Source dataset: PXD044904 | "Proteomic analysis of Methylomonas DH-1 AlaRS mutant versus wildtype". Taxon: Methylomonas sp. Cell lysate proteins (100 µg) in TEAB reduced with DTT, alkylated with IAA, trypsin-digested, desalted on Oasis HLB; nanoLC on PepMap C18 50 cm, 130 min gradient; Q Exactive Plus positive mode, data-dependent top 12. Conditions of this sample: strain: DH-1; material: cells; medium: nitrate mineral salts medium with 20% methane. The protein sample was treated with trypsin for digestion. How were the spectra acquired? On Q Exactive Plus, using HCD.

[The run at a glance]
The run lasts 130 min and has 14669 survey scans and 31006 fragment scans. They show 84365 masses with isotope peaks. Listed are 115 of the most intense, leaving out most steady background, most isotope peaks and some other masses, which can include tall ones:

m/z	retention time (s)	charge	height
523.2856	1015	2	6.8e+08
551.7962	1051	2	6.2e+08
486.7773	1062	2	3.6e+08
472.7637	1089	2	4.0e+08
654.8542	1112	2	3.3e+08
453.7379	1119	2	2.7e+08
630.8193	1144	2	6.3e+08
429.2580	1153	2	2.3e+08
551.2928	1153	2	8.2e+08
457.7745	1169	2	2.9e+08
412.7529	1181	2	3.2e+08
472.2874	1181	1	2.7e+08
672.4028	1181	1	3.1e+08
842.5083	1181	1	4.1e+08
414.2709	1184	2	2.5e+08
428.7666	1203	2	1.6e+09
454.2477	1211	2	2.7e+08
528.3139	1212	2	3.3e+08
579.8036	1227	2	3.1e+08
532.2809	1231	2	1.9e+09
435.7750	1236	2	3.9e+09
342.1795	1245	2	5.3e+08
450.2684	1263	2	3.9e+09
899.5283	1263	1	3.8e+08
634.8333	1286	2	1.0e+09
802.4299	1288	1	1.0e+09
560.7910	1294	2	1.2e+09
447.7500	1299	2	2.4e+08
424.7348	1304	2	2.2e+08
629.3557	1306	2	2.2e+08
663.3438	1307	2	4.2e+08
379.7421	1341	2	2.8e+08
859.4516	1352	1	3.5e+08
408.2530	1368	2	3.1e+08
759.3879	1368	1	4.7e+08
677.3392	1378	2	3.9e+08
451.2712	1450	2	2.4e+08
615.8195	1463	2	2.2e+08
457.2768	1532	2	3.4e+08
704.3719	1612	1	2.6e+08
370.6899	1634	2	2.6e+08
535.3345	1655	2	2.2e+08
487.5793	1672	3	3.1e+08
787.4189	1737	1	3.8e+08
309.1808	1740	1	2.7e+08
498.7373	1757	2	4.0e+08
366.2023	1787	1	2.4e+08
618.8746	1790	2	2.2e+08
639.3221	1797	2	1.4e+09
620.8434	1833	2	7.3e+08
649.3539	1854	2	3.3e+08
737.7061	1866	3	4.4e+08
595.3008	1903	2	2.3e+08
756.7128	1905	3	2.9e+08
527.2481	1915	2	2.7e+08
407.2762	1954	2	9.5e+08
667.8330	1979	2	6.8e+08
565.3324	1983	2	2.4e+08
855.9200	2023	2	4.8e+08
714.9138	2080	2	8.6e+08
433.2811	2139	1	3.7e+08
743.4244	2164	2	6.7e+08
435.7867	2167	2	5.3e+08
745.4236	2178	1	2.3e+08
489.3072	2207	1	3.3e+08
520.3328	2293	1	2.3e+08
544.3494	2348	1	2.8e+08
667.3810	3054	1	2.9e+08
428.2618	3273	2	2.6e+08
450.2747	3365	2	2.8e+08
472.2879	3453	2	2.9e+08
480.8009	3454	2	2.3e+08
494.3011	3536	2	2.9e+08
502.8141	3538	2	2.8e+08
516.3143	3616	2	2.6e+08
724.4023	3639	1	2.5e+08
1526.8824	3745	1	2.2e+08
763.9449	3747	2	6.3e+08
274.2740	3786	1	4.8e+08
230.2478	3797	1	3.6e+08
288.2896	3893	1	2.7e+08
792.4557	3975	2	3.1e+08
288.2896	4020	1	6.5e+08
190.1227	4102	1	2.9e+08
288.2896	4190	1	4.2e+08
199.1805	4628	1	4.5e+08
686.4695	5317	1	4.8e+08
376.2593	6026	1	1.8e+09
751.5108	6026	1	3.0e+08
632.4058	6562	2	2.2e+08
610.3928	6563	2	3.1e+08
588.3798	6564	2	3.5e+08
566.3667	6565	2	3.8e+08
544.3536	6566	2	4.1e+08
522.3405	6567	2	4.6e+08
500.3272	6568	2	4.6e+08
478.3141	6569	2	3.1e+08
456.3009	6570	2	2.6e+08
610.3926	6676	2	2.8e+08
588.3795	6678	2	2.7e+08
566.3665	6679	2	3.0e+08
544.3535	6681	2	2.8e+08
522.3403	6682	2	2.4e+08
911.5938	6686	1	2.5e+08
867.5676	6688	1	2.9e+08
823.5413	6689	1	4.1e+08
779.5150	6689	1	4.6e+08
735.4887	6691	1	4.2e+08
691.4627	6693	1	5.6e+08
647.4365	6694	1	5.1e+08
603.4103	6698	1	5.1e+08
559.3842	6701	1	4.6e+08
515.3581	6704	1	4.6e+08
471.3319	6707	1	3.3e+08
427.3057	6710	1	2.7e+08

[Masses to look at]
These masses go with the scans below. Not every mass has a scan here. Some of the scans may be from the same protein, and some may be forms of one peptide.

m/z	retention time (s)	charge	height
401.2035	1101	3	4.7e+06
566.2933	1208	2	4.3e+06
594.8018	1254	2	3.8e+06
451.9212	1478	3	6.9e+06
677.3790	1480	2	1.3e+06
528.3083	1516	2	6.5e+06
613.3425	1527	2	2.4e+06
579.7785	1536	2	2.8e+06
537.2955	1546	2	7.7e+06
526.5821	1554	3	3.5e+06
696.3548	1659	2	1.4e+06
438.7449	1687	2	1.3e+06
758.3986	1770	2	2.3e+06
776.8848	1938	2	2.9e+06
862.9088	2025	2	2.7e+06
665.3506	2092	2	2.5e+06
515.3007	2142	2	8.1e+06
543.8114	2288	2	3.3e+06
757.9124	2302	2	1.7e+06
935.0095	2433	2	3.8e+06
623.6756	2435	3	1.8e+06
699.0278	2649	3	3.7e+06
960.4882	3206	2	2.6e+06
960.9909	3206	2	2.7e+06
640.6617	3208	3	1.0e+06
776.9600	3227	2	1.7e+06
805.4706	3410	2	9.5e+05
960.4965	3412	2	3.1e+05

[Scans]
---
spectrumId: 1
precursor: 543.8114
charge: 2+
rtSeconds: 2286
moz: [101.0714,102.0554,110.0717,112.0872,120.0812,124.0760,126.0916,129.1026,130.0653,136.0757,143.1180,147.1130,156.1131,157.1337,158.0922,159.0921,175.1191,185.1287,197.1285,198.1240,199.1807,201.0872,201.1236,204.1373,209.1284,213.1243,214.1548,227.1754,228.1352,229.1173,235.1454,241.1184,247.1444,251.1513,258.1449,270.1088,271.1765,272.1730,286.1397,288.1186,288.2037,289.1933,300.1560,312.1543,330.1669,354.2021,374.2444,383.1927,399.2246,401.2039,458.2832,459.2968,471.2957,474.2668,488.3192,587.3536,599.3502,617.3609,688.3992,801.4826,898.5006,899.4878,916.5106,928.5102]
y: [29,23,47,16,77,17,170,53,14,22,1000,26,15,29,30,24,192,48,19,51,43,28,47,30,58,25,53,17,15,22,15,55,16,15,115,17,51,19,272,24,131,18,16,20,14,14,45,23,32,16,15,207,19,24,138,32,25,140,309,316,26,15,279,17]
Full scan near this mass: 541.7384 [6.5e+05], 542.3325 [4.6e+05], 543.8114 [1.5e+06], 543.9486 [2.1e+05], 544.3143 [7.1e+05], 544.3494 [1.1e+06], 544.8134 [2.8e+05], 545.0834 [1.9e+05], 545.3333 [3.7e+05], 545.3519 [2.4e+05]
Peptide call: [Carbamidomethyl]-LDLAESLLR - fairly high
Source protein: PEP-CTERM system TPR-repeat protein PrsT (A1356_02575, A0AA91I375, Methylomonas koyamae)
Annotation: 102.0554: E immonium, 112.0872: R-NH3 immonium, 143.1180: a1, 157.1337: int. LA-CO, 158.0922: y1-NH3, 175.1191: y1, 185.1287: int. LA, 199.1807: int. LL-CO, 201.0872: int. AE, 201.1236: int. SL, 227.1754: int. LL, 229.1173: int. DL, 258.1449: a2, 270.1088: int. AES-H2O, 271.1765: y2-NH3, 286.1397: b2, 288.1186: int. AES, 288.2037: y2, 300.1560: int. DLA, 312.1543: int. ESL-H2O, 330.1669: int. ESL, 399.2246: b3, 401.2039: int. LAES, 471.2957: y4-NH3, 488.3192: y4, 599.3502: y5-H2O, 617.3609: y5, 688.3992: y6, 801.4826: y7, 898.5006: y8-H2O, 899.4878: y8-NH3, 916.5106: y8

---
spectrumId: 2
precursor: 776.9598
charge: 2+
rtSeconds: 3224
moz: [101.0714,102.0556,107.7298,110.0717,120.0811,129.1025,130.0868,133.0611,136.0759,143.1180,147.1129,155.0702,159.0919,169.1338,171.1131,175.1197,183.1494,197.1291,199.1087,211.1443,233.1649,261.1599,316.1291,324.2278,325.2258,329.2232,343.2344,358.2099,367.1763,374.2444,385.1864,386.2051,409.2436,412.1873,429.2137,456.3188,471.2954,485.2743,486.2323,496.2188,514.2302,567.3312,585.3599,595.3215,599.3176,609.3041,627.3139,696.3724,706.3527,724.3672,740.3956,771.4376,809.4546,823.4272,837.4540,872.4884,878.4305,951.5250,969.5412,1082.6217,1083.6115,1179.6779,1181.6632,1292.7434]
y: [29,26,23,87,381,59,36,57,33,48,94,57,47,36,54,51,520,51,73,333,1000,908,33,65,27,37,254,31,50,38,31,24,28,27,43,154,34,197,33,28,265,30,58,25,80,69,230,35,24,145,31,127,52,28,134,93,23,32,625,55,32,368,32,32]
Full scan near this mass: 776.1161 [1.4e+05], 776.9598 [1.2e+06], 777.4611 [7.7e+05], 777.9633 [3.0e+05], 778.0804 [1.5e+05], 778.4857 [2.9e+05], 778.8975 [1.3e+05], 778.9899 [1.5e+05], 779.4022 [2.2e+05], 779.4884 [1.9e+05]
Peptide call: LFLPLPTWELPVK - high
Source protein: Cholesterol oxidase (A1356_14685, A0A291IPZ4, Methylomonas koyamae)
Annotation: 102.0556: E immonium, 120.0811: F immonium, 129.1025: y1-H2O, 130.0868: y1-NH3, 147.1129: y1, 159.0919: W immonium, 169.1338: int. PV-CO, 171.1131: int. PT-CO, 183.1494: int. LP-CO, 197.1291: int. PV, 199.1087: int. PT, 211.1443: int. LP, 233.1649: a2, 261.1599: b2, 316.1291: int. WE, 324.2278: int. LPL, 325.2258: y3-H2O, 343.2344: y3, 358.2099: int. FLP, 367.1763: int. PTW-H2O, 374.2444: b3, 385.1864: int. PTW, 409.2436: int. PLPT, 429.2137: int. WEL, 456.3188: y4, 471.2954: b4, 485.2743: y8++, 514.2302: int. PTWE, 585.3599: y5, 595.3215: int. PLPTW, 627.3139: int. PTWEL, 724.3672: int. PLPTWE, 771.4376: y6, 872.4884: y7, 951.5250: y8-H2O, 969.5412: y8, 1082.6217: y9, 1179.6779: y10

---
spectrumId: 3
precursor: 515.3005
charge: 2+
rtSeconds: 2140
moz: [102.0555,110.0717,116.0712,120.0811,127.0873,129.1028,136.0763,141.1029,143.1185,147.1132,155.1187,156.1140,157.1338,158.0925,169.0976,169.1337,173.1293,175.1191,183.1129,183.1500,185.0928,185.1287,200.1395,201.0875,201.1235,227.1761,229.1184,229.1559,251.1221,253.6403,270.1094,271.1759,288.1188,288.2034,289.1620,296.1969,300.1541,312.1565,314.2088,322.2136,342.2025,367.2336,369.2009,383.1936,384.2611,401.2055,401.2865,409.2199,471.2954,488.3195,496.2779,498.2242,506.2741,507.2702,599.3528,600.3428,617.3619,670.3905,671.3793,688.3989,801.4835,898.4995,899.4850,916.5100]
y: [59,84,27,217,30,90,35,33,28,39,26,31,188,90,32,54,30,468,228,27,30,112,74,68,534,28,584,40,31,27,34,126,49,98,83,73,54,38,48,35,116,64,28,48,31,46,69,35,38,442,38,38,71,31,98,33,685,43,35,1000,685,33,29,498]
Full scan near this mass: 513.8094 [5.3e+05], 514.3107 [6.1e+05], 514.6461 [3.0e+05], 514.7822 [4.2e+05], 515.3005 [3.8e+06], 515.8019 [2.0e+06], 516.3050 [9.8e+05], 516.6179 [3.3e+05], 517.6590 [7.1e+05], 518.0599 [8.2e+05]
Relative to scan 1, the neutral mass is about 57.02 Da lighter. The peaks in common include scan 1's y1, y2, y4, y5, y6, y7 and y8. Moved by the same mass: scan 1's b2 to 229.1184, b3 to 342.2025.
Peptide call: LDLAESLLR - high
Source protein: PEP-CTERM system TPR-repeat protein PrsT (A1356_02575, A0AA91I375, Methylomonas koyamae)
Annotation: 102.0555: E immonium, 157.1338: int. LA-CO, 158.0925: y1-NH3, 175.1191: y1, 185.1287: int. LA, 201.0875: int. AE, 201.1235: a2, 227.1761: int. LL, 229.1184: b2, 270.1094: int. AES-H2O, 271.1759: y2-NH3, 288.1188: int. AES, 288.2034: y2, 300.1541: int. DLA, 314.2088: a3, 342.2025: b3, 384.2611: y3-NH3, 401.2055: int. LAES, 401.2865: y3, 471.2954: y4-NH3, 488.3195: y4, 599.3528: y5-H2O, 617.3619: y5, 670.3905: y6-H2O, 671.3793: y6-NH3, 688.3989: y6, 801.4835: y7, 898.4995: y8-H2O, 899.4850: y8-NH3, 916.5100: y8

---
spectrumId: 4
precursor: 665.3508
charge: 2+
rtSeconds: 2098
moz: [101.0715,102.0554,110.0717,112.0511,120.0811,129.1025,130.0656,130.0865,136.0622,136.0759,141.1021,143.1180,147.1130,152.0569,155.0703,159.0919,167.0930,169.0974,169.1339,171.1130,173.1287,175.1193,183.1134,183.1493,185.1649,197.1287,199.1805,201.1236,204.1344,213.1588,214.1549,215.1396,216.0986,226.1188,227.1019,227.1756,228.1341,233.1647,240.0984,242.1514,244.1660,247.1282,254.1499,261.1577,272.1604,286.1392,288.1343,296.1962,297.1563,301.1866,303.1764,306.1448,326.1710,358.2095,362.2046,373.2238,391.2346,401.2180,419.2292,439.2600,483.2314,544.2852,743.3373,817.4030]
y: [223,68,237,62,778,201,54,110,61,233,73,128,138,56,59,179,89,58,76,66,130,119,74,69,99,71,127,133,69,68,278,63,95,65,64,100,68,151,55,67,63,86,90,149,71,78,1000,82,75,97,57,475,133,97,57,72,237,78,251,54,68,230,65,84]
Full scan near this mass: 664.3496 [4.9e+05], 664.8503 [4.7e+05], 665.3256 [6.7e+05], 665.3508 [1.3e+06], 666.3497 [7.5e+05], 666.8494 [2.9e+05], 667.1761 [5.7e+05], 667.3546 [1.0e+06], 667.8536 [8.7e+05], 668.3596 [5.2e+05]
Peptide call: LSLASIYSMTNK via the M+2 peak - medium
Source protein: PEP-CTERM system TPR-repeat protein PrsT (A1356_02575, A0AA91I375, Methylomonas koyamae), if the peptide is right
Annotation: 129.1025: y1-H2O, 130.0865: y1-NH3, 136.0759: Y immonium, 147.1130: y1, 173.1287: a2, 183.1134: b2-H2O, 201.1236: b2, 261.1577: y2, 296.1962: b3-H2O, 362.2046: y3, 743.3373: y6

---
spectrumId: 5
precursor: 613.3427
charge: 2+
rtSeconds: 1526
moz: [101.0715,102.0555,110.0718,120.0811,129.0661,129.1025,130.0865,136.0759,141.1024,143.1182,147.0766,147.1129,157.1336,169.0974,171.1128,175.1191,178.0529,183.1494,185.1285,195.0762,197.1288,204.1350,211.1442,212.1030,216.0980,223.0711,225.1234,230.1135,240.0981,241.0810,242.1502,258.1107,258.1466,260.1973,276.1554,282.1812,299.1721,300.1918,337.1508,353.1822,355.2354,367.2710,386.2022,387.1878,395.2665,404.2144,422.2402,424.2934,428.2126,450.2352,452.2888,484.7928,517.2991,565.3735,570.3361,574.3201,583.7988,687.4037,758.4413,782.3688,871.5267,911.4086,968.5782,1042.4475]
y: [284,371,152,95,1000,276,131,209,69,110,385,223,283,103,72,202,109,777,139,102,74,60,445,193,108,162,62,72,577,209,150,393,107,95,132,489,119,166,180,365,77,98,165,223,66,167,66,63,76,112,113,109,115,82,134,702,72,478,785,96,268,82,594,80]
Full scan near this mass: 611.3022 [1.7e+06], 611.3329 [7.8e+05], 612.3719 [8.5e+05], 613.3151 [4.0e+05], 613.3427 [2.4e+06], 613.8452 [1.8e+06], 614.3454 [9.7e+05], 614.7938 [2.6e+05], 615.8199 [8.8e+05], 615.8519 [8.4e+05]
Peptide call: EQPLAIGLQEK - high
Source protein: Cholesterol oxidase (A1356_14685, A0A291IPZ4, Methylomonas koyamae)
Annotation: 101.0715: Q immonium, 102.0555: a1, 129.1025: y1-H2O, 130.0865: y1-NH3, 143.1182: int. IG-CO, 147.1129: y1, 157.1336: int. LA-CO, 171.1128: int. IG, 183.1494: int. PL-CO, 185.1285: int. LA, 211.1442: int. PL, 230.1135: a2, 240.0981: b2-H2O, 241.0810: b2-NH3, 242.1502: int. LQ, 258.1107: b2, 258.1466: y2-H2O, 276.1554: y2, 282.1812: int. PLA, 299.1721: int. GLQ, 337.1508: b3-H2O, 355.2354: int. LAIG, 386.2022: y3-H2O, 387.1878: y3-NH3, 395.2665: int. PLAI, 404.2144: y3, 428.2126: int. GLQE, 450.2352: b4-H2O, 452.2888: int. PLAIG, 484.7928: y9++, 517.2991: y4, 565.3735: int. PLAIGL, 574.3201: y5, 687.4037: y6, 758.4413: y7, 871.5267: y8, 968.5782: y9

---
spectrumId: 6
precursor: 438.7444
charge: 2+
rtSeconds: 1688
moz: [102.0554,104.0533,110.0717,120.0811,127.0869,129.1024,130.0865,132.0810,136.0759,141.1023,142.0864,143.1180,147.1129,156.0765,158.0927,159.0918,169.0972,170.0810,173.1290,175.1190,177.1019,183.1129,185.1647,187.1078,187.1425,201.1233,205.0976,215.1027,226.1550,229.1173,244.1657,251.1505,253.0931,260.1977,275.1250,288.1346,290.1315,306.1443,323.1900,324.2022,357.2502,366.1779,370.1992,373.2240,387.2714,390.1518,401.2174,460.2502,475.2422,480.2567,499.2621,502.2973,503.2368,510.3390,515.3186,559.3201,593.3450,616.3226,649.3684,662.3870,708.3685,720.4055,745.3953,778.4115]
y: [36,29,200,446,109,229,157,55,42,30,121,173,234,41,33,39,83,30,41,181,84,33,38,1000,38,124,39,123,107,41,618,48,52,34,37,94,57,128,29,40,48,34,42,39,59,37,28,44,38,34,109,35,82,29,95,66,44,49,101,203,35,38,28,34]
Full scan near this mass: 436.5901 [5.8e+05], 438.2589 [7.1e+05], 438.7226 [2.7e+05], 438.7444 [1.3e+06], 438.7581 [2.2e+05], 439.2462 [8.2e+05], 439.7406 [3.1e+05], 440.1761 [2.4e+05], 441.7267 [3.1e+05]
Peptide call: DVFGTLPK - medium
Source protein: Cholesterol oxidase (A1356_14685, A0A291IPZ4, Methylomonas koyamae), if the peptide is right
Annotation: 120.0811: F immonium, 129.1024: y1-H2O, 130.0865: y1-NH3, 147.1129: y1, 177.1019: int. FG-CO, 187.1078: a2, 205.0976: int. FG, 215.1027: b2, 226.1550: y2-H2O, 244.1657: y2, 288.1346: int. FGT-H2O, 306.1443: int. FGT, 357.2502: y3, 515.3186: y5, 662.3870: y6

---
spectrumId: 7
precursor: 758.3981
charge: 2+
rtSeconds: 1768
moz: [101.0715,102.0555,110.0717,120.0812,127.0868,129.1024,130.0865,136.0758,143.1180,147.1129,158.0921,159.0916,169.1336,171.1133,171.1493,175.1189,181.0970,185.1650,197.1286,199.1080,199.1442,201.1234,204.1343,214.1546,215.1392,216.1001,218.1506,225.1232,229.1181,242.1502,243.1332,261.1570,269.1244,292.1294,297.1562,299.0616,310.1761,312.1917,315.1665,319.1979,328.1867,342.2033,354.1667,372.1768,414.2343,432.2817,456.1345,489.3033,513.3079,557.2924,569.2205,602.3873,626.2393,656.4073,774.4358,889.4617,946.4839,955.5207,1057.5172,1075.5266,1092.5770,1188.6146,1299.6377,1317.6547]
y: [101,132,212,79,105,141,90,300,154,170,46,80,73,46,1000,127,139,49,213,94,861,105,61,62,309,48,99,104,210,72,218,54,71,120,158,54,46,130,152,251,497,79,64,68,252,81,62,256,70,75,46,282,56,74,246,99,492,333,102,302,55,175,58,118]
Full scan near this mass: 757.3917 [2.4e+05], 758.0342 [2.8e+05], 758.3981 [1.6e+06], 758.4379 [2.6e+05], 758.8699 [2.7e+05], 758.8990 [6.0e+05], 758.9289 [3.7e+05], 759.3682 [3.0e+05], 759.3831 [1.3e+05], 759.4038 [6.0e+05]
Peptide call: VVELEGDGDLGLTAK - high
Source protein: PEP-CTERM system TPR-repeat protein PrsT (A1356_02575, A0AA91I375, Methylomonas koyamae)
Annotation: 102.0555: E immonium, 129.1024: y1-H2O, 130.0865: y1-NH3, 143.1180: int. LG-CO, 147.1129: y1, 171.1133: int. LG, 171.1493: a2, 197.1286: int. LT-H2O, 199.1442: b2, 201.1234: y2-NH3, 215.1392: int. LT, 218.1506: y2, 225.1232: int. EL-H2O, 229.1181: int. VE, 243.1332: int. EL, 310.1761: b3-H2O, 319.1979: y3, 328.1867: b3, 342.2033: int. VEL, 354.1667: int. ELE-H2O, 372.1768: int. ELE, 432.2817: y4, 489.3033: y5, 602.3873: y6, 774.4358: y8, 889.4617: y9, 946.4839: y10, 1057.5172: y11-H2O, 1075.5266: y11, 1188.6146: y12, 1299.6377: y13-H2O, 1317.6547: y13

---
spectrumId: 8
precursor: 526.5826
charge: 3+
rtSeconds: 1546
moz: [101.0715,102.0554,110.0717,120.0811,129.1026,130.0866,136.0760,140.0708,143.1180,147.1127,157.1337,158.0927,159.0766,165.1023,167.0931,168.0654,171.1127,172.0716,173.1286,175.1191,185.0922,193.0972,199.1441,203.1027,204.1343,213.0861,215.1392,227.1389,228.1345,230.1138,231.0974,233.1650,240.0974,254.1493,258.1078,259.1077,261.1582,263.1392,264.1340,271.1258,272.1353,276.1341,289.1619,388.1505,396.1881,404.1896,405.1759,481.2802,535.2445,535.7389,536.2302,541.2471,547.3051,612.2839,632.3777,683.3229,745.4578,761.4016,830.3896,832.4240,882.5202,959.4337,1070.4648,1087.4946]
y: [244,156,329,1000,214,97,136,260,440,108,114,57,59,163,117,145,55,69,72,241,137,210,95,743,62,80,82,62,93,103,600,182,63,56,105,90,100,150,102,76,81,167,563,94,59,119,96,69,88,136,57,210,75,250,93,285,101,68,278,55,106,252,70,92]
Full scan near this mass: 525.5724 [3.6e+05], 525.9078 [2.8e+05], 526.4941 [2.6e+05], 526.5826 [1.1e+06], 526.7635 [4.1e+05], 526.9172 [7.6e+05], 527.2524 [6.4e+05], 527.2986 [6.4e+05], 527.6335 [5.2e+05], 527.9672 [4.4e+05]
Peptide call: TELFQEFAAHDNR - high
Source protein: Cholesterol oxidase (A1356_14685, A0A291IPZ4, Methylomonas koyamae)
Annotation: 101.0715: Q immonium, 102.0554: E immonium, 110.0717: H immonium, 120.0811: F immonium, 158.0927: y1-NH3, 175.1191: y1, 203.1027: a2, 213.0861: b2-H2O, 230.1138: int. QE-CO, 231.0974: b2, 233.1650: int. LF-CO, 240.0974: int. QE-H2O, 258.1078: int. QE, 261.1582: int. LF, 271.1258: y4++, 272.1353: y2-NH3, 276.1341: int. FQ, 289.1619: y2, 404.1896: y3, 405.1759: int. FQE, 535.2445: y9-H2O++, 535.7389: y9-NH3++, 541.2471: y4, 612.2839: y5, 683.3229: y6, 830.3896: y7, 959.4337: y8, 1070.4648: y9-NH3, 1087.4946: y9

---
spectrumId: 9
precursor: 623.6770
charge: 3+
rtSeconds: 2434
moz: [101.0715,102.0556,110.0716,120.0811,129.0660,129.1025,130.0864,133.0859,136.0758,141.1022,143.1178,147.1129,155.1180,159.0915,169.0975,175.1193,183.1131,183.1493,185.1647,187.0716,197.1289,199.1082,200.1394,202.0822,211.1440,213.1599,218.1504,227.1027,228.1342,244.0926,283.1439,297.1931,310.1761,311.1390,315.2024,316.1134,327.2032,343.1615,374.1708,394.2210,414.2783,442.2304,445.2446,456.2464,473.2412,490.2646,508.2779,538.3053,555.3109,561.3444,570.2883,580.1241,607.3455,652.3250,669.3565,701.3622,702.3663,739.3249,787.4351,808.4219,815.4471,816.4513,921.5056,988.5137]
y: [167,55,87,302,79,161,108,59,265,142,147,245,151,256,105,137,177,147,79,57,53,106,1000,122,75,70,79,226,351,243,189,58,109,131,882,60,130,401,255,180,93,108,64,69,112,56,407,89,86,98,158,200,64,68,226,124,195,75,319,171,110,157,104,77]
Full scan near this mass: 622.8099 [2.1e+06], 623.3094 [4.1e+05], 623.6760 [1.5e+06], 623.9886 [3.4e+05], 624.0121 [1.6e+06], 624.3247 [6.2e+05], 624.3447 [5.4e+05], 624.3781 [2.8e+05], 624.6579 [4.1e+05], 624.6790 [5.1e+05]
Peptide call: NIVDQVLVSNPEFVPAK - high
Source protein: PEP-CTERM system TPR-repeat protein PrsT (A1356_02575, A0AA91I375, Methylomonas koyamae)
Annotation: 101.0715: Q immonium, 102.0556: E immonium, 120.0811: F immonium, 129.1025: y1-H2O, 130.0864: y1-NH3, 141.1022: int. PA-CO, 147.1129: y1, 169.0975: int. PA, 185.1647: int. IV-CO, 197.1289: int. VP, 199.1082: int. PE-CO, 200.1394: a2, 202.0822: int. SN, 213.1599: int. IV, 218.1504: y2, 227.1027: int. PE, 228.1342: b2, 244.0926: int. DQ, 297.1931: y3-H2O, 310.1761: b3-NH3, 315.2024: y3, 327.2032: b3, 343.1615: int. VDQ, 374.1708: int. PEF, 394.2210: y7++, 442.2304: b4, 456.2464: int. IVDQ, 473.2412: int. PEFV, 561.3444: y5, 570.2883: b5, 652.3250: b6-NH3, 669.3565: b6, 787.4351: y7, 988.5137: y9

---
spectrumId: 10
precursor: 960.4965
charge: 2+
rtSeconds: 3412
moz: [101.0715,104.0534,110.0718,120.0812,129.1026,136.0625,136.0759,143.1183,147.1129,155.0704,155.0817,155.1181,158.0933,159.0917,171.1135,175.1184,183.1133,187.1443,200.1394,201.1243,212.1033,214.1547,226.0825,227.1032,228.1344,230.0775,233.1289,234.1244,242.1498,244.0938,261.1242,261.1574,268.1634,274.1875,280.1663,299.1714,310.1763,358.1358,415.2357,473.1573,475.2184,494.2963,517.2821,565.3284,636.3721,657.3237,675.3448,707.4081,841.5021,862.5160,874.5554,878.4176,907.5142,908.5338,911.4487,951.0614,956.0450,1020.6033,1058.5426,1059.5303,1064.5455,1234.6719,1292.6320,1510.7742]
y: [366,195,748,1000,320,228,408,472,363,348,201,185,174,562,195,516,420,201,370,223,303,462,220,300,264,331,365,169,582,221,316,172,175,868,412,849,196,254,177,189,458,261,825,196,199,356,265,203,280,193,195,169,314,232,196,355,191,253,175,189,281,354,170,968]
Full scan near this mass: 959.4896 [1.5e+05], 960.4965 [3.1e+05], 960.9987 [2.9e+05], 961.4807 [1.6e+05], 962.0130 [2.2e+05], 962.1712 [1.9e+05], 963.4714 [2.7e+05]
Peptide call: DNQDNVDVLSLAAALAYK - fairly high
Source protein: PEP-CTERM system TPR-repeat protein PrsT (A1356_02575, A0AA91I375, Methylomonas koyamae)
Annotation: 101.0715: Q immonium, 129.1026: y1-H2O, 136.0759: Y immonium, 147.1129: y1, 230.0775: b2, 310.1763: y2, 358.1358: b3, 473.1573: b4, 494.2963: y4, 565.3284: y5, 636.3721: y6, 707.4081: y7, 907.5142: y9, 1020.6033: y10

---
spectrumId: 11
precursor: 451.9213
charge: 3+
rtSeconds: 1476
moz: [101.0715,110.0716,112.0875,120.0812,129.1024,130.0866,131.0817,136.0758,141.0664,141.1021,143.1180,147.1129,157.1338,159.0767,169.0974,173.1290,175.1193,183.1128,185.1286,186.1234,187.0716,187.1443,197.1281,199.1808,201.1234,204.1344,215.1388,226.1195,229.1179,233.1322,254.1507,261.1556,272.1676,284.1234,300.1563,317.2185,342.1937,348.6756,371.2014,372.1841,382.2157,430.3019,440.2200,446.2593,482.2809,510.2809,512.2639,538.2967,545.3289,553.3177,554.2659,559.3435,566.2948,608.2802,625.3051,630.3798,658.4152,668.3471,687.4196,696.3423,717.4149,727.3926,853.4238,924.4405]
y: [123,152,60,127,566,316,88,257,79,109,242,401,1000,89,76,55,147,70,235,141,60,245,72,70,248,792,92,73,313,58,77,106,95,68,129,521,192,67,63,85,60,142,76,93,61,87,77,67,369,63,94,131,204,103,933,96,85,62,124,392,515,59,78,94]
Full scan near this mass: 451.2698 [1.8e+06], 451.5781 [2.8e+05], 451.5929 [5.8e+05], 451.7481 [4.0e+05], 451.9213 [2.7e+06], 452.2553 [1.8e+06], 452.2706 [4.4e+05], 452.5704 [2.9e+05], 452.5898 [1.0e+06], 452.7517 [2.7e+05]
Peptide call: ANRPADALDLIGK - high
Source protein: PEP-CTERM system TPR-repeat protein PrsT (A1356_02575, A0AA91I375, Methylomonas koyamae)
Annotation: 112.0875: R-NH3 immonium, 129.1024: y1-H2O, 130.0866: y1-NH3, 147.1129: y1, 186.1234: y2-H2O, 204.1344: y2, 284.1234: int. PAD, 300.1563: int. DAL, 317.2185: y3, 348.6756: b7++, 430.3019: y4, 482.2809: a5, 510.2809: b5, 545.3289: y5, 608.2802: b6-NH3, 625.3051: b6, 658.4152: y6, 668.3471: a7, 696.3423: b7
Likely also present: ALSALEGLK, charge 2, m/z 451.27; its peaks: 185.1286: b2, 446.2593: y4, 559.3435: y5, 630.3798: y6, 717.4149: y7

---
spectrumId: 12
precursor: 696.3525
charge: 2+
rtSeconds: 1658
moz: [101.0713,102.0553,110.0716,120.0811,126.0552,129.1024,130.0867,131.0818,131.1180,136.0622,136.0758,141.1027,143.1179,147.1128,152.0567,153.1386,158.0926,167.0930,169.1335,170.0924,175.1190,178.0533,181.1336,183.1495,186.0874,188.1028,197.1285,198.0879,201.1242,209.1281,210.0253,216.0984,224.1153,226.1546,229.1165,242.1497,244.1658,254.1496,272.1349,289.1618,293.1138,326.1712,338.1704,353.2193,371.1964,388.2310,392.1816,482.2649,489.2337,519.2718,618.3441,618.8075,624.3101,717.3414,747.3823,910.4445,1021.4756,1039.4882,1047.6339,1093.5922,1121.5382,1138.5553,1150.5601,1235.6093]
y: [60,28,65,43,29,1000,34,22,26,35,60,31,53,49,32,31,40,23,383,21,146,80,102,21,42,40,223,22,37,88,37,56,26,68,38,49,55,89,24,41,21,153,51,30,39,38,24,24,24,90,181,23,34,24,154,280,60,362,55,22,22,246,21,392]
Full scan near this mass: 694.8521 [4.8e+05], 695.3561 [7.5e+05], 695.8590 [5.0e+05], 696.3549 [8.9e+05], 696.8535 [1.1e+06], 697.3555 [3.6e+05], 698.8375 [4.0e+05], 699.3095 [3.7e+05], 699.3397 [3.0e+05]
Peptide call: [Carbamidomethyl]-VPVEYEVMVNR - fairly high
Source protein: PEP-CTERM system TPR-repeat protein PrsT (A1356_02575, A0AA91I375, Methylomonas koyamae)
Annotation: 102.0553: E immonium, 129.1024: a1, 136.0758: Y immonium, 158.0926: y1-NH3, 169.1335: int. PV-CO, 175.1190: y1, 197.1285: int. PV, 201.1242: int. VE-CO, 226.1546: a2, 229.1165: int. VE, 254.1496: b2, 272.1349: y2-NH3, 289.1618: y2, 293.1138: int. EY, 326.1712: int. PVE, 353.2193: b3, 388.2310: y3, 392.1816: int. VEY, 482.2649: b4, 489.2337: int. PVEY, 519.2718: y4, 618.3441: y5, 717.3414: int. PVEYEV, 747.3823: y6, 910.4445: y7, 1021.4756: y8-H2O, 1039.4882: y8, 1121.5382: y9-NH3, 1138.5553: y9, 1235.6093: y10

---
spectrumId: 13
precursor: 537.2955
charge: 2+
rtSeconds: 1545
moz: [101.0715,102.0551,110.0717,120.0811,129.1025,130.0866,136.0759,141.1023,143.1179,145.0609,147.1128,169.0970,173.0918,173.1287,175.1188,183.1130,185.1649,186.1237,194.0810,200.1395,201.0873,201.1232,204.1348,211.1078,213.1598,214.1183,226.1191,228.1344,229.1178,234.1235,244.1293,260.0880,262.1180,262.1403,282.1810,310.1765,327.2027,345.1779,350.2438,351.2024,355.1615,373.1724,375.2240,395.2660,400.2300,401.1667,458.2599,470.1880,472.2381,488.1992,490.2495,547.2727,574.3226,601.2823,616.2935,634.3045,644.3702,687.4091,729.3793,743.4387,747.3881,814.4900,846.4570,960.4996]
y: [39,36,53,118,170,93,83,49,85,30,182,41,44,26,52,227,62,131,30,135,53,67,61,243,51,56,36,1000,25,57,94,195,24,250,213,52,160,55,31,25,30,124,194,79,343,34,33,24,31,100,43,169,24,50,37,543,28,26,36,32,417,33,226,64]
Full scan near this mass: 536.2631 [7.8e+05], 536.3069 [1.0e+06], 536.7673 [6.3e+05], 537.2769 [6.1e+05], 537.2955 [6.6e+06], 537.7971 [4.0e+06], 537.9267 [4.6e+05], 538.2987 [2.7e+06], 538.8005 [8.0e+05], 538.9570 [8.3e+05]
Peptide call: LNVLSGDLDK - high
Source protein: PEP-CTERM system TPR-repeat protein PrsT (A1356_02575, A0AA91I375, Methylomonas koyamae)
Annotation: 129.1025: y1-H2O, 130.0866: y1-NH3, 145.0609: int. SG, 147.1128: y1, 173.1287: int. LS-CO, 183.1130: int. LS-H2O, 185.1649: int. VL-CO, 186.1237: int. NV-CO, 200.1395: a2, 201.1232: int. LS, 211.1078: b2-NH3, 213.1598: int. VL, 214.1183: int. NV, 228.1344: b2, 229.1178: int. DL, 244.1293: y2-H2O, 260.0880: int. SGD, 262.1403: y2, 310.1765: b3-NH3, 327.2027: b3, 373.1724: int. LSGD, 375.2240: y3, 401.1667: int. GDLD, 472.2381: y4-H2O, 490.2495: y4, 547.2727: y5, 616.2935: y6-H2O, 634.3045: y6, 729.3793: y7-H2O, 747.3881: y7, 846.4570: y8, 960.4996: y9

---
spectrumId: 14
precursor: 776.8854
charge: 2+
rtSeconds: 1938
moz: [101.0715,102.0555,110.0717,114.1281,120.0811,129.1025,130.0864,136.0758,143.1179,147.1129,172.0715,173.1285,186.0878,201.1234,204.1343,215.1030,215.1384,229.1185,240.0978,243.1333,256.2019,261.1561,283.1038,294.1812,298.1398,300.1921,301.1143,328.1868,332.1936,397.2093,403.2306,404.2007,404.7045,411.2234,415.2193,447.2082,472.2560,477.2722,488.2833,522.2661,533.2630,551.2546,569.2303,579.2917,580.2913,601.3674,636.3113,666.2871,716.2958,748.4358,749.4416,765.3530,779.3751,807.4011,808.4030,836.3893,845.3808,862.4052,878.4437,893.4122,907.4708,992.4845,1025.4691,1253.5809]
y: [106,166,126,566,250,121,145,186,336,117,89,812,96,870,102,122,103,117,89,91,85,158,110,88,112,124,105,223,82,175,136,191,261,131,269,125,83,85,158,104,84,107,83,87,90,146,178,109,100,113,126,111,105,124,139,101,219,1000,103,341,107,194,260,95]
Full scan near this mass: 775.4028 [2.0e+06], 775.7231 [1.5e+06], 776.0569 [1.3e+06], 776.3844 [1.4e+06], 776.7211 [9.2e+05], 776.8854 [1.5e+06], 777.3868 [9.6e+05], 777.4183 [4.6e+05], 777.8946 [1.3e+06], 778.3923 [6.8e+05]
Peptide call: SLVDLYPENNNFK - high
Source protein: PEP-CTERM system TPR-repeat protein PrsT (A1356_02575, A0AA91I375, Methylomonas koyamae)
Annotation: 102.0555: E immonium, 120.0811: F immonium, 129.1025: y1-H2O, 130.0864: y1-NH3, 136.0758: Y immonium, 147.1129: y1, 173.1285: a2, 201.1234: b2, 215.1030: int. VD, 229.1185: int. DL, 294.1812: y2, 300.1921: b3, 328.1868: int. LVD, 397.2093: b4-H2O, 415.2193: b4, 522.2661: y4, 569.2303: int. PENNN, 636.3113: y5, 716.2958: int. PENNNF, 765.3530: y6, 845.3808: y7-NH3, 862.4052: y7, 1025.4691: y8, 1253.5809: y10

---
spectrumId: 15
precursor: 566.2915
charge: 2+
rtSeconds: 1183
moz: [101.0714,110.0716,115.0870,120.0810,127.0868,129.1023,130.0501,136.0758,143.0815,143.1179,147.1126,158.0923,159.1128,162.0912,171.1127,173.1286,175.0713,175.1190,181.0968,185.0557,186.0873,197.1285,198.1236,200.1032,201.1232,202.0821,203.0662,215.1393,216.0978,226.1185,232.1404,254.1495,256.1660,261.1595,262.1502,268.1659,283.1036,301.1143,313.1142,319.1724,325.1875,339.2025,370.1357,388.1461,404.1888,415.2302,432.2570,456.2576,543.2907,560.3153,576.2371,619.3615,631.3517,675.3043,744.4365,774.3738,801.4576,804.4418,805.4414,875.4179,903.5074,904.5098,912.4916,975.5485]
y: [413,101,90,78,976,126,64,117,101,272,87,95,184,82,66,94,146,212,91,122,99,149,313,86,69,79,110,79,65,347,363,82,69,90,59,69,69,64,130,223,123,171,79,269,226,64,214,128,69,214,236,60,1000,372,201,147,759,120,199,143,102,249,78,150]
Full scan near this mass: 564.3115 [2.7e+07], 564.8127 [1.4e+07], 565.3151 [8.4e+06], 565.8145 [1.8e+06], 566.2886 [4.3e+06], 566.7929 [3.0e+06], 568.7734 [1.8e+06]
Peptide call: DSQGIAQLGSR - high
Source protein: Lipoprotein (A1332_18825, A0A177M597, Methylomonas methanica)
Annotation: 101.0714: Q immonium, 158.0923: y1-NH3, 175.0713: a2, 175.1190: y1, 185.0557: b2-H2O, 203.0662: b2, 262.1502: y2, 313.1142: b3-H2O, 319.1724: y3, 370.1357: b4-H2O, 388.1461: b4, 415.2302: y4-NH3, 432.2570: y4, 456.2576: y9-H2O++, 543.2907: y5-NH3, 560.3153: y5, 631.3517: y6, 744.4365: y7, 801.4576: y8, 912.4916: y9-NH3

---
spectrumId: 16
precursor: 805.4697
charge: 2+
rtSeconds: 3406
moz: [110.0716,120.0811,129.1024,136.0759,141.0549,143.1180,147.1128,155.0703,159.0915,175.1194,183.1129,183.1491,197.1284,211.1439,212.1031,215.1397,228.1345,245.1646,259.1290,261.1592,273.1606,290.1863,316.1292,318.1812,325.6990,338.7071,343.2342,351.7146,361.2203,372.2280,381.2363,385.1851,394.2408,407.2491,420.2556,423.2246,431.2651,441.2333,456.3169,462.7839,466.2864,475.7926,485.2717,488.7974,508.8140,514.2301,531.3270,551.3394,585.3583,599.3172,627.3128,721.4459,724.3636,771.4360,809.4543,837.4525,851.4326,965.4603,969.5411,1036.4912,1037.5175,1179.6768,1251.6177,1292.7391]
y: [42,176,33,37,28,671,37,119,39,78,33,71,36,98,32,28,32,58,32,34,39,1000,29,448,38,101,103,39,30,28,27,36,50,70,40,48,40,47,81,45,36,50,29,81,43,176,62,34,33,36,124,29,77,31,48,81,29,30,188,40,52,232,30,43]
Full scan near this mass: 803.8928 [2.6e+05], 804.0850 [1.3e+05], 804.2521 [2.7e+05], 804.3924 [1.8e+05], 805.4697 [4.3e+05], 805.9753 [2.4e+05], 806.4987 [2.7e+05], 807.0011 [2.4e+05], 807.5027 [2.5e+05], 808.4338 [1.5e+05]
Compared with scan 2, this peptide measures about 57.02 Da heavier. The peaks in common include scan 2's y1, y3, y4, y5, y6, y8, y8++ and y10. Shifted by that mass: that scan's b2 to 318.1812, b3 to 431.2651.
Peptide call: [Carbamidomethyl]-LFLPLPTWELPVK - medium
Source protein: Cholesterol oxidase (A1356_14685, A0A291IPZ4, Methylomonas koyamae), if the peptide is right
Annotation: 120.0811: F immonium, 129.1024: y1-H2O, 143.1180: a1, 147.1128: y1, 159.0915: W immonium, 183.1491: int. LP-CO, 197.1284: int. PV, 211.1439: int. LP, 261.1592: int. FL, 290.1863: a2, 316.1292: int. WE, 318.1812: b2, 343.2342: y3, 385.1851: int. PTW, 431.2651: b3, 456.3169: y4, 485.2717: y8++, 514.2301: int. PTWE, 585.3583: y5, 627.3128: int. PTWEL, 724.3636: int. PLPTWE, 771.4360: y6, 969.5411: y8, 1179.6768: y10

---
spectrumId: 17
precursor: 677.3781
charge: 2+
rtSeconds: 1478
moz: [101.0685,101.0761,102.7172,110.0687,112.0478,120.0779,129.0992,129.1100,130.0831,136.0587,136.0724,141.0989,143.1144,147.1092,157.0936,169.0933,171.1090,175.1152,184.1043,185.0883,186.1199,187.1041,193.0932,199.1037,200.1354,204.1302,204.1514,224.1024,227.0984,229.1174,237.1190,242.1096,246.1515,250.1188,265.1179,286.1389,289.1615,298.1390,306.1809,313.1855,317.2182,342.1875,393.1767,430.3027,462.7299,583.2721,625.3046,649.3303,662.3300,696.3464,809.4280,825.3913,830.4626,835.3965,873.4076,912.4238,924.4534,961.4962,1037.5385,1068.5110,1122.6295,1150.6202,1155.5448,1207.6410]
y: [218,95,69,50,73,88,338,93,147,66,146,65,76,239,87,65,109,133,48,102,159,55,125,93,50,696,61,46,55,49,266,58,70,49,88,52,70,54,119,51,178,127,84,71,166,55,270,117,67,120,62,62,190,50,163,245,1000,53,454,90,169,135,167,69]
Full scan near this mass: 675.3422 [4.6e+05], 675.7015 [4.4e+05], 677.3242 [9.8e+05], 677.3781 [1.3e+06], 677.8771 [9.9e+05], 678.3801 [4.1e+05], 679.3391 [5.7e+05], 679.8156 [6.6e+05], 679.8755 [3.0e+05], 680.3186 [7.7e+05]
The same neutral mass as scan 11, at another charge and at about the same time. Shared peaks include scan 11's b6, b7, y3 and y4.
Peptide call: ANRPADALDLIGK - high
Source protein: PEP-CTERM system TPR-repeat protein PrsT (A1356_02575, A0AA91I375, Methylomonas koyamae)
Annotation: 317.2182: y3, 342.1875: b3, 430.3027: y4, 462.7299: b9++, 583.2721: int. PADALD, 625.3046: b6, 696.3464: b7, 809.4280: b8, 924.4534: b9, 1037.5385: b10, 1122.6295: a11, 1150.6202: b11, 1207.6410: b12

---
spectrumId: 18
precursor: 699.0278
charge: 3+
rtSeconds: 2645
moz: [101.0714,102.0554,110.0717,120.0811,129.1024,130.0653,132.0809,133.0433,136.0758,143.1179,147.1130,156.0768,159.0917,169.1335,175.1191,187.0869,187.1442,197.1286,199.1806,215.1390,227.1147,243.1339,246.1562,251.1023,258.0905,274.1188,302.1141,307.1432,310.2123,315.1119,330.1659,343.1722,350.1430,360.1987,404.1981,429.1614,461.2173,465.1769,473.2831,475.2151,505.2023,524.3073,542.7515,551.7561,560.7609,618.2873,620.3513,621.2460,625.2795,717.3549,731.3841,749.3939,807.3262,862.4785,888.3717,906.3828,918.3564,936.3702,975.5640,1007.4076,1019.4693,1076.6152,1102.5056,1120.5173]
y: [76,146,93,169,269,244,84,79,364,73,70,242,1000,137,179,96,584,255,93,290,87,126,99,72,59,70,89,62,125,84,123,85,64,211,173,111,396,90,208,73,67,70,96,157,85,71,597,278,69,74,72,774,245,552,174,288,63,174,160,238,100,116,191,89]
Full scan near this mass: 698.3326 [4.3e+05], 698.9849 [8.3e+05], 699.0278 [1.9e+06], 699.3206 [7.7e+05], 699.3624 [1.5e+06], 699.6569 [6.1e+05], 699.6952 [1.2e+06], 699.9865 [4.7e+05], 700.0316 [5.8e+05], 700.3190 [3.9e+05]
Peptide call: EGYKPDSEITLLEFLNAR - high
Source protein: PEP-CTERM system TPR-repeat protein PrsT (A1356_02575, A0AA91I375, Methylomonas koyamae)
Annotation: 102.0554: a1, 120.0811: F immonium, 136.0758: Y immonium, 175.1191: y1, 187.1442: int. IT-CO, 197.1286: int. IT-H2O, 215.1390: int. IT, 243.1339: int. EI, 246.1562: y2, 330.1659: int. SEI, 343.1722: y3-NH3, 360.1987: y3, 429.1614: int. PDSE, 473.2831: y4, 551.7561: b10-H2O++, 560.7609: b10++, 620.3513: y5, 731.3841: y6-H2O, 749.3939: y6, 862.4785: y7, 888.3717: b8-H2O, 906.3828: b8, 975.5640: y8, 1019.4693: b9, 1076.6152: y9, 1102.5056: b10-H2O, 1120.5173: b10

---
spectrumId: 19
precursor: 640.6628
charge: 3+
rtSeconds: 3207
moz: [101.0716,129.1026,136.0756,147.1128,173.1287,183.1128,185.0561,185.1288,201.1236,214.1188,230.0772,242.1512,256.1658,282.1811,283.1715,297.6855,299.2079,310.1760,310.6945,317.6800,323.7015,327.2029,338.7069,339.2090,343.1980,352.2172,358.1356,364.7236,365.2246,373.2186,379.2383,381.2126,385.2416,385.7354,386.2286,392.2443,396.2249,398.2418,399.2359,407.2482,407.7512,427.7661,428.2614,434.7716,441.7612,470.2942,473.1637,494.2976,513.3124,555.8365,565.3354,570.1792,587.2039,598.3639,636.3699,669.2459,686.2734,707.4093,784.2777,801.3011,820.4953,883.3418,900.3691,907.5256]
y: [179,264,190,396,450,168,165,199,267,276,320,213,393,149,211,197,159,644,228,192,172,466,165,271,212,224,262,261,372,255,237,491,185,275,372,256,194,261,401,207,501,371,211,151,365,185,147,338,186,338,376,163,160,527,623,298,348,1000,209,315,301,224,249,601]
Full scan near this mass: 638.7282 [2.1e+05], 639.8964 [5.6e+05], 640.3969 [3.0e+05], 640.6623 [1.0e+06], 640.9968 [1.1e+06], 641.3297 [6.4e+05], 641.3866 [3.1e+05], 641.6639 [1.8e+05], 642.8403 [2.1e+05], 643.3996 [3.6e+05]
Same neutral mass as scan 10, at another charge, but 3 min earlier. The peaks in common include scan 10's b4, y1, y2, y4, y5, y6, y7 and y9.
Peptide call: DNQDNVDVLSLAAALAYK - high
Source protein: PEP-CTERM system TPR-repeat protein PrsT (A1356_02575, A0AA91I375, Methylomonas koyamae)
Annotation: 101.0716: Q immonium, 129.1026: y1-H2O, 136.0756: Y immonium, 147.1128: y1, 173.1287: int. LS-CO, 183.1128: int. LS-H2O, 185.1288: int. LA, 201.1236: int. LS, 214.1188: int. NV, 230.0772: b2, 256.1658: int. LAA, 283.1715: y5++, 310.1760: y2, 327.2029: int. LAAA, 343.1980: int. SLAA, 358.1356: b3, 381.2126: y3, 385.2416: int. LSLA, 473.1637: b4, 494.2976: y4, 565.3354: y5, 570.1792: b5-NH3, 587.2039: b5, 636.3699: y6, 669.2459: b6-NH3, 686.2734: b6, 707.4093: y7, 784.2777: b7-NH3, 801.3011: b7, 820.4953: y8, 883.3418: b8-NH3, 900.3691: b8, 907.5256: y9

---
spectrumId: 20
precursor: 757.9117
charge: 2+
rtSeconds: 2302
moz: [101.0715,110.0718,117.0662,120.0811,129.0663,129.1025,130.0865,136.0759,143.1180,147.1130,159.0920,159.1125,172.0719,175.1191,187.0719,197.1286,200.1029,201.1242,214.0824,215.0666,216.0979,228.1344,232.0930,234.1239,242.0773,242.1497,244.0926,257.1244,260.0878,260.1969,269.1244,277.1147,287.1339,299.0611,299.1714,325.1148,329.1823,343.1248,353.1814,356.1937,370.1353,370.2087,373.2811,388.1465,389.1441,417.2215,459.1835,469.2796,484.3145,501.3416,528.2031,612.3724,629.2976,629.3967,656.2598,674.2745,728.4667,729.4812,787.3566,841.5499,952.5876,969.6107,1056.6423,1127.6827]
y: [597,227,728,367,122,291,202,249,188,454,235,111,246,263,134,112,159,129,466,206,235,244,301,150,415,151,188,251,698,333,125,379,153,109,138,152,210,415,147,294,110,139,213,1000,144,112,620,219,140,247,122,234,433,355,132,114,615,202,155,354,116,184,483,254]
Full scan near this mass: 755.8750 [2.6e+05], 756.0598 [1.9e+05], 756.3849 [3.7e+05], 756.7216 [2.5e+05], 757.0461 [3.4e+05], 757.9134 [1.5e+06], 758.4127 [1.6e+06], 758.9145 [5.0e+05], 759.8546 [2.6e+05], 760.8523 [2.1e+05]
Peptide call: [Carbamidomethyl]-SDQASQIVQQILK - medium
Source protein: PEP-CTERM system TPR-repeat protein PrsT (A1356_02575, A0AA91I375, Methylomonas koyamae), if the peptide is right
Annotation: 101.0715: Q immonium, 117.0662: a1, 129.1025: y1-H2O, 130.0865: y1-NH3, 147.1130: y1, 200.1029: int. QA, 216.0979: int. SQ, 228.1344: int. VQ, 232.0930: a2, 242.0773: b2-H2O, 242.1497: int. QI, 244.0926: int. DQ, 257.1244: int. QQ, 260.0878: b2, 260.1969: y2, 269.1244: int. QAS-H2O, 287.1339: int. QAS, 329.1823: int. SQI, 356.1937: int. VQQ, 370.1353: b3-H2O, 370.2087: int. QQI, 373.2811: y3, 388.1465: b3, 459.1835: b4, 469.2796: int. QIVQ, 484.3145: y4-NH3, 501.3416: y4, 528.2031: b5-H2O, 612.3724: y5-NH3, 629.3967: y5, 656.2598: b6-H2O, 674.2745: b6, 728.4667: y6, 787.3566: b7, 841.5499: y7, 952.5876: y8-NH3, 969.6107: y8, 1056.6423: y9, 1127.6827: y10

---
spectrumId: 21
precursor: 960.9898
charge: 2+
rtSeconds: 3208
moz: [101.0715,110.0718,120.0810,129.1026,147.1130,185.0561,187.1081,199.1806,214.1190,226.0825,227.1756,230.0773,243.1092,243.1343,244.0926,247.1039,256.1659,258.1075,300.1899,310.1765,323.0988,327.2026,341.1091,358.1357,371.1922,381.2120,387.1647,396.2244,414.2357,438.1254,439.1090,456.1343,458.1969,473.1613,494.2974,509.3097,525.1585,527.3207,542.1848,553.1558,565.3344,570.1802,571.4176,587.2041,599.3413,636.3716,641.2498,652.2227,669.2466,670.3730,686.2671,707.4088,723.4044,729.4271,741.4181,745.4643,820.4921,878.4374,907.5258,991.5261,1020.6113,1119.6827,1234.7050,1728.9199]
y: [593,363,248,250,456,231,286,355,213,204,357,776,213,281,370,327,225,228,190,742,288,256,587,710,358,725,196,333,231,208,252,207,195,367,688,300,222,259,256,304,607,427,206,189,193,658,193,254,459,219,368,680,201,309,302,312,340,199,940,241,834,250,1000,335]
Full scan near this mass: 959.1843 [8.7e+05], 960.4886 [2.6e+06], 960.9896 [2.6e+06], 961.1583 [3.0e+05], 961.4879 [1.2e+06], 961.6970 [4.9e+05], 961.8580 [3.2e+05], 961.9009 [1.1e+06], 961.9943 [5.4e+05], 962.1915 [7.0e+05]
Peptide call: DNQDNVDVLSLAAALAYK via the M+1 peak - high
Source protein: PEP-CTERM system TPR-repeat protein PrsT (A1356_02575, A0AA91I375, Methylomonas koyamae)
Annotation: 101.0715: Q immonium, 129.1026: y1-H2O, 147.1130: y1, 214.1190: int. NV, 230.0773: b2, 243.1092: int. NQ, 244.0926: int. QD, 256.1659: int. LAA, 300.1899: int. VLS, 310.1765: y2, 327.2026: int. LAAA, 341.1091: b3-NH3, 358.1357: b3, 381.2120: y3, 456.1343: b4-NH3, 473.1613: b4, 494.2974: y4, 565.3344: y5, 570.1802: b5-NH3, 587.2041: b5, 636.3716: y6, 669.2466: b6-NH3, 707.4088: y7, 820.4921: y8, 907.5258: y9, 1020.6113: y10, 1119.6827: y11, 1234.7050: y12

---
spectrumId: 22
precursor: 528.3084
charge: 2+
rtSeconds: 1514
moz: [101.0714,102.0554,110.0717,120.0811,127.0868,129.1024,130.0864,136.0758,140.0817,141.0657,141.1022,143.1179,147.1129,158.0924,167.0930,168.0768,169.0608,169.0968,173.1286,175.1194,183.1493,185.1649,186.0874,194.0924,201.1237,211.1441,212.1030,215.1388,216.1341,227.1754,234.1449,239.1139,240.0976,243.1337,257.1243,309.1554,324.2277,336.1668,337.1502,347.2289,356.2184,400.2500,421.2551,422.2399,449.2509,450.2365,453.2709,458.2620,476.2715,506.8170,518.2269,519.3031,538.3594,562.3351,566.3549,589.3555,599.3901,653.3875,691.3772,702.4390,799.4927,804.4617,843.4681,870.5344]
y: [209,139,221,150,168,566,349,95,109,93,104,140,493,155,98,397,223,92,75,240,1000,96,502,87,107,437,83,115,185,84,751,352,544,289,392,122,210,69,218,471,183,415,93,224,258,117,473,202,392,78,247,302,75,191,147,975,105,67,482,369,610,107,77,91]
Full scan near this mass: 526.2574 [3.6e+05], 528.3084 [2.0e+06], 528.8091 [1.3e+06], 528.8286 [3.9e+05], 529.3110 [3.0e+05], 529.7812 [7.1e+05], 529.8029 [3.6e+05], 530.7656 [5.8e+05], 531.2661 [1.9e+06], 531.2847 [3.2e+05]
Peptide call: QGAPILELSK - high
Source protein: PEP-CTERM system TPR-repeat protein PrsT (A1356_02575, A0AA91I375, Methylomonas koyamae)
Annotation: 101.0714: a1, 102.0554: E immonium, 129.1024: y1-H2O, 130.0864: y1-NH3, 141.1022: int. AP-CO, 147.1129: y1, 158.0924: a2, 168.0768: b2-H2O, 169.0608: b2-NH3, 169.0968: int. AP, 173.1286: int. LS-CO, 183.1493: int. PI-CO, 186.0874: b2, 201.1237: int. LS, 211.1441: int. PI, 215.1388: int. LE-CO, 216.1341: y2-H2O, 227.1754: int. IL, 234.1449: y2, 239.1139: b3-H2O, 240.0976: b3-NH3, 243.1337: int. LE, 257.1243: b3, 324.2277: int. PIL, 336.1668: b4-H2O, 337.1502: b4-NH3, 347.2289: y3, 356.2184: int. ILE, 400.2500: y7++, 449.2509: b5-H2O, 450.2365: b5-NH3, 453.2709: int. PILE, 458.2620: y4-H2O, 476.2715: y4, 519.3031: parent-H2O++, 562.3351: b6-H2O, 566.3549: int. PILEL, 589.3555: y5, 653.3875: int. PILELS, 691.3772: b7-H2O, 702.4390: y6, 799.4927: y7, 804.4617: b8-H2O, 870.5344: y8

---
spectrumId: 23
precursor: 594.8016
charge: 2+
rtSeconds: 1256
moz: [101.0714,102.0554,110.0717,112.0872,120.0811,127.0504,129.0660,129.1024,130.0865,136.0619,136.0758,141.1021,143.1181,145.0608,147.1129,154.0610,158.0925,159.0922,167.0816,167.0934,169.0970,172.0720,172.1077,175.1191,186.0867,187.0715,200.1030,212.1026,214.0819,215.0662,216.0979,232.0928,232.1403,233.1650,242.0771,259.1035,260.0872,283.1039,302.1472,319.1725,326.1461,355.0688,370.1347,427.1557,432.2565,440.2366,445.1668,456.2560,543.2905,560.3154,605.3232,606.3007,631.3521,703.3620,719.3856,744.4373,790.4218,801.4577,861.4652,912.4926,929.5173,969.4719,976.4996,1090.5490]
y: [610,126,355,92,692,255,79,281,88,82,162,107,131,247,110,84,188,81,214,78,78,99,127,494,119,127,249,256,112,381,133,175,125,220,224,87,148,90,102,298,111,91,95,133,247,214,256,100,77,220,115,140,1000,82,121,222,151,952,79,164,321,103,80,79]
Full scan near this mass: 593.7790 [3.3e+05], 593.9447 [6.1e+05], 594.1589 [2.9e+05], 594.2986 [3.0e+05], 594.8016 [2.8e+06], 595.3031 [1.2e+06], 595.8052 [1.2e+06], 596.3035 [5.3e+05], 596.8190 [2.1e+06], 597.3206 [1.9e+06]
Against scan 15, this peptide measures about 57.02 Da heavier. Recurring here: scan 15's y1, y3, y4, y5, y6, y7 and y8. Moved by the same mass: that scan's b2 to 260.0872, b4 to 445.1668.
Peptide call: [Carbamidomethyl]-DSQGIAQLGSR - medium
Source protein: Lipoprotein (A1332_18825, A0A177M597, Methylomonas methanica), if the peptide is right
Annotation: 101.0714: Q immonium, 112.0872: R-NH3 immonium, 145.0608: a1, 158.0925: y1-NH3, 172.1077: int. AQ-CO, 175.1191: y1, 186.0867: int. QG, 200.1030: int. AQ, 216.0979: int. SQ, 232.0928: a2, 242.0771: b2-H2O, 260.0872: b2, 302.1472: y3-NH3, 319.1725: y3, 370.1347: b3-H2O, 427.1557: b4-H2O, 432.2565: y4, 445.1668: b4, 456.2560: y9-H2O++, 543.2905: y5-NH3, 560.3154: y5, 631.3521: y6, 744.4373: y7, 801.4577: y8, 912.4926: y9-NH3, 929.5173: y9

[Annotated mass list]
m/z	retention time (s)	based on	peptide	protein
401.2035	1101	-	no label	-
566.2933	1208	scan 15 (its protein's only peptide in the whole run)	DSQGIAQLGSR	Lipoprotein (A0A177M597) (rests on one peptide)
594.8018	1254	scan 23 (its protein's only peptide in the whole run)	[Carbamidomethyl]-DSQGIAQLGSR (uncertain)	Lipoprotein (A0A177M597), if the peptide is right (rests on one peptide)
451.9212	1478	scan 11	ANRPADALDLIGK	PEP-CTERM system TPR-repeat protein PrsT (A0AA91I375)
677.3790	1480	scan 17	ANRPADALDLIGK	PEP-CTERM system TPR-repeat protein PrsT (A0AA91I375)
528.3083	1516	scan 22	QGAPILELSK	PEP-CTERM system TPR-repeat protein PrsT (A0AA91I375)
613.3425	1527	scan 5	EQPLAIGLQEK	Cholesterol oxidase (A0A291IPZ4)
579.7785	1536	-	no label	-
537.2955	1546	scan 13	LNVLSGDLDK	PEP-CTERM system TPR-repeat protein PrsT (A0AA91I375)
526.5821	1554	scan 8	TELFQEFAAHDNR	Cholesterol oxidase (A0A291IPZ4)
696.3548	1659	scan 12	[Carbamidomethyl]-VPVEYEVMVNR	PEP-CTERM system TPR-repeat protein PrsT (A0AA91I375)
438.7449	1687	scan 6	DVFGTLPK (uncertain)	Cholesterol oxidase (A0A291IPZ4), if the peptide is right
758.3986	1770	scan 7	VVELEGDGDLGLTAK	PEP-CTERM system TPR-repeat protein PrsT (A0AA91I375)
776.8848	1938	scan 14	SLVDLYPENNNFK	PEP-CTERM system TPR-repeat protein PrsT (A0AA91I375)
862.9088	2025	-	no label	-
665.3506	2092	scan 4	LSLASIYSMTNK via the M+2 peak (uncertain)	PEP-CTERM system TPR-repeat protein PrsT (A0AA91I375), if the peptide is right
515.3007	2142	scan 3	LDLAESLLR	PEP-CTERM system TPR-repeat protein PrsT (A0AA91I375)
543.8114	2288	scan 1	[Carbamidomethyl]-LDLAESLLR	PEP-CTERM system TPR-repeat protein PrsT (A0AA91I375)
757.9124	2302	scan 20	[Carbamidomethyl]-SDQASQIVQQILK (uncertain)	PEP-CTERM system TPR-repeat protein PrsT (A0AA91I375), if the peptide is right
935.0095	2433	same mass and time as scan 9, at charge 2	NIVDQVLVSNPEFVPAK	PEP-CTERM system TPR-repeat protein PrsT (A0AA91I375)
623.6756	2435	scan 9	NIVDQVLVSNPEFVPAK	PEP-CTERM system TPR-repeat protein PrsT (A0AA91I375)
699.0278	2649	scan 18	EGYKPDSEITLLEFLNAR	PEP-CTERM system TPR-repeat protein PrsT (A0AA91I375)
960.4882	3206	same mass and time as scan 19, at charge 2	DNQDNVDVLSLAAALAYK	PEP-CTERM system TPR-repeat protein PrsT (A0AA91I375)
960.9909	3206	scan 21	DNQDNVDVLSLAAALAYK via the M+1 peak	PEP-CTERM system TPR-repeat protein PrsT (A0AA91I375)
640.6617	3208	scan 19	DNQDNVDVLSLAAALAYK	PEP-CTERM system TPR-repeat protein PrsT (A0AA91I375)
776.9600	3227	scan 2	LFLPLPTWELPVK	Cholesterol oxidase (A0A291IPZ4)
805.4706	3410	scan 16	[Carbamidomethyl]-LFLPLPTWELPVK (uncertain)	Cholesterol oxidase (A0A291IPZ4), if the peptide is right
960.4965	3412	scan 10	DNQDNVDVLSLAAALAYK	PEP-CTERM system TPR-repeat protein PrsT (A0AA91I375)

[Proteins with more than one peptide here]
- Scans 1, 3, 7, 9, 10, 11, 12, 13, 14, 17, 18, 19, 21 and 22: 10 peptides of PEP-CTERM system TPR-repeat protein PrsT (A1356_02575, A0AA91I375, Methylomonas koyamae). These scans cover residues 100-109, 154-184, 218-230, 243-251, 257-274, 279-289, 293-302, 320-334 and 352-368 of its 797 residues. Scans 4 and 20 may belong here too.
- Scans 2, 5 and 8: 3 peptides of Cholesterol oxidase (A1356_14685, A0A291IPZ4, Methylomonas koyamae). These scans cover residues 160-172, 193-203 and 493-505 of its 585 residues. Scans 6 and 16 may belong here too.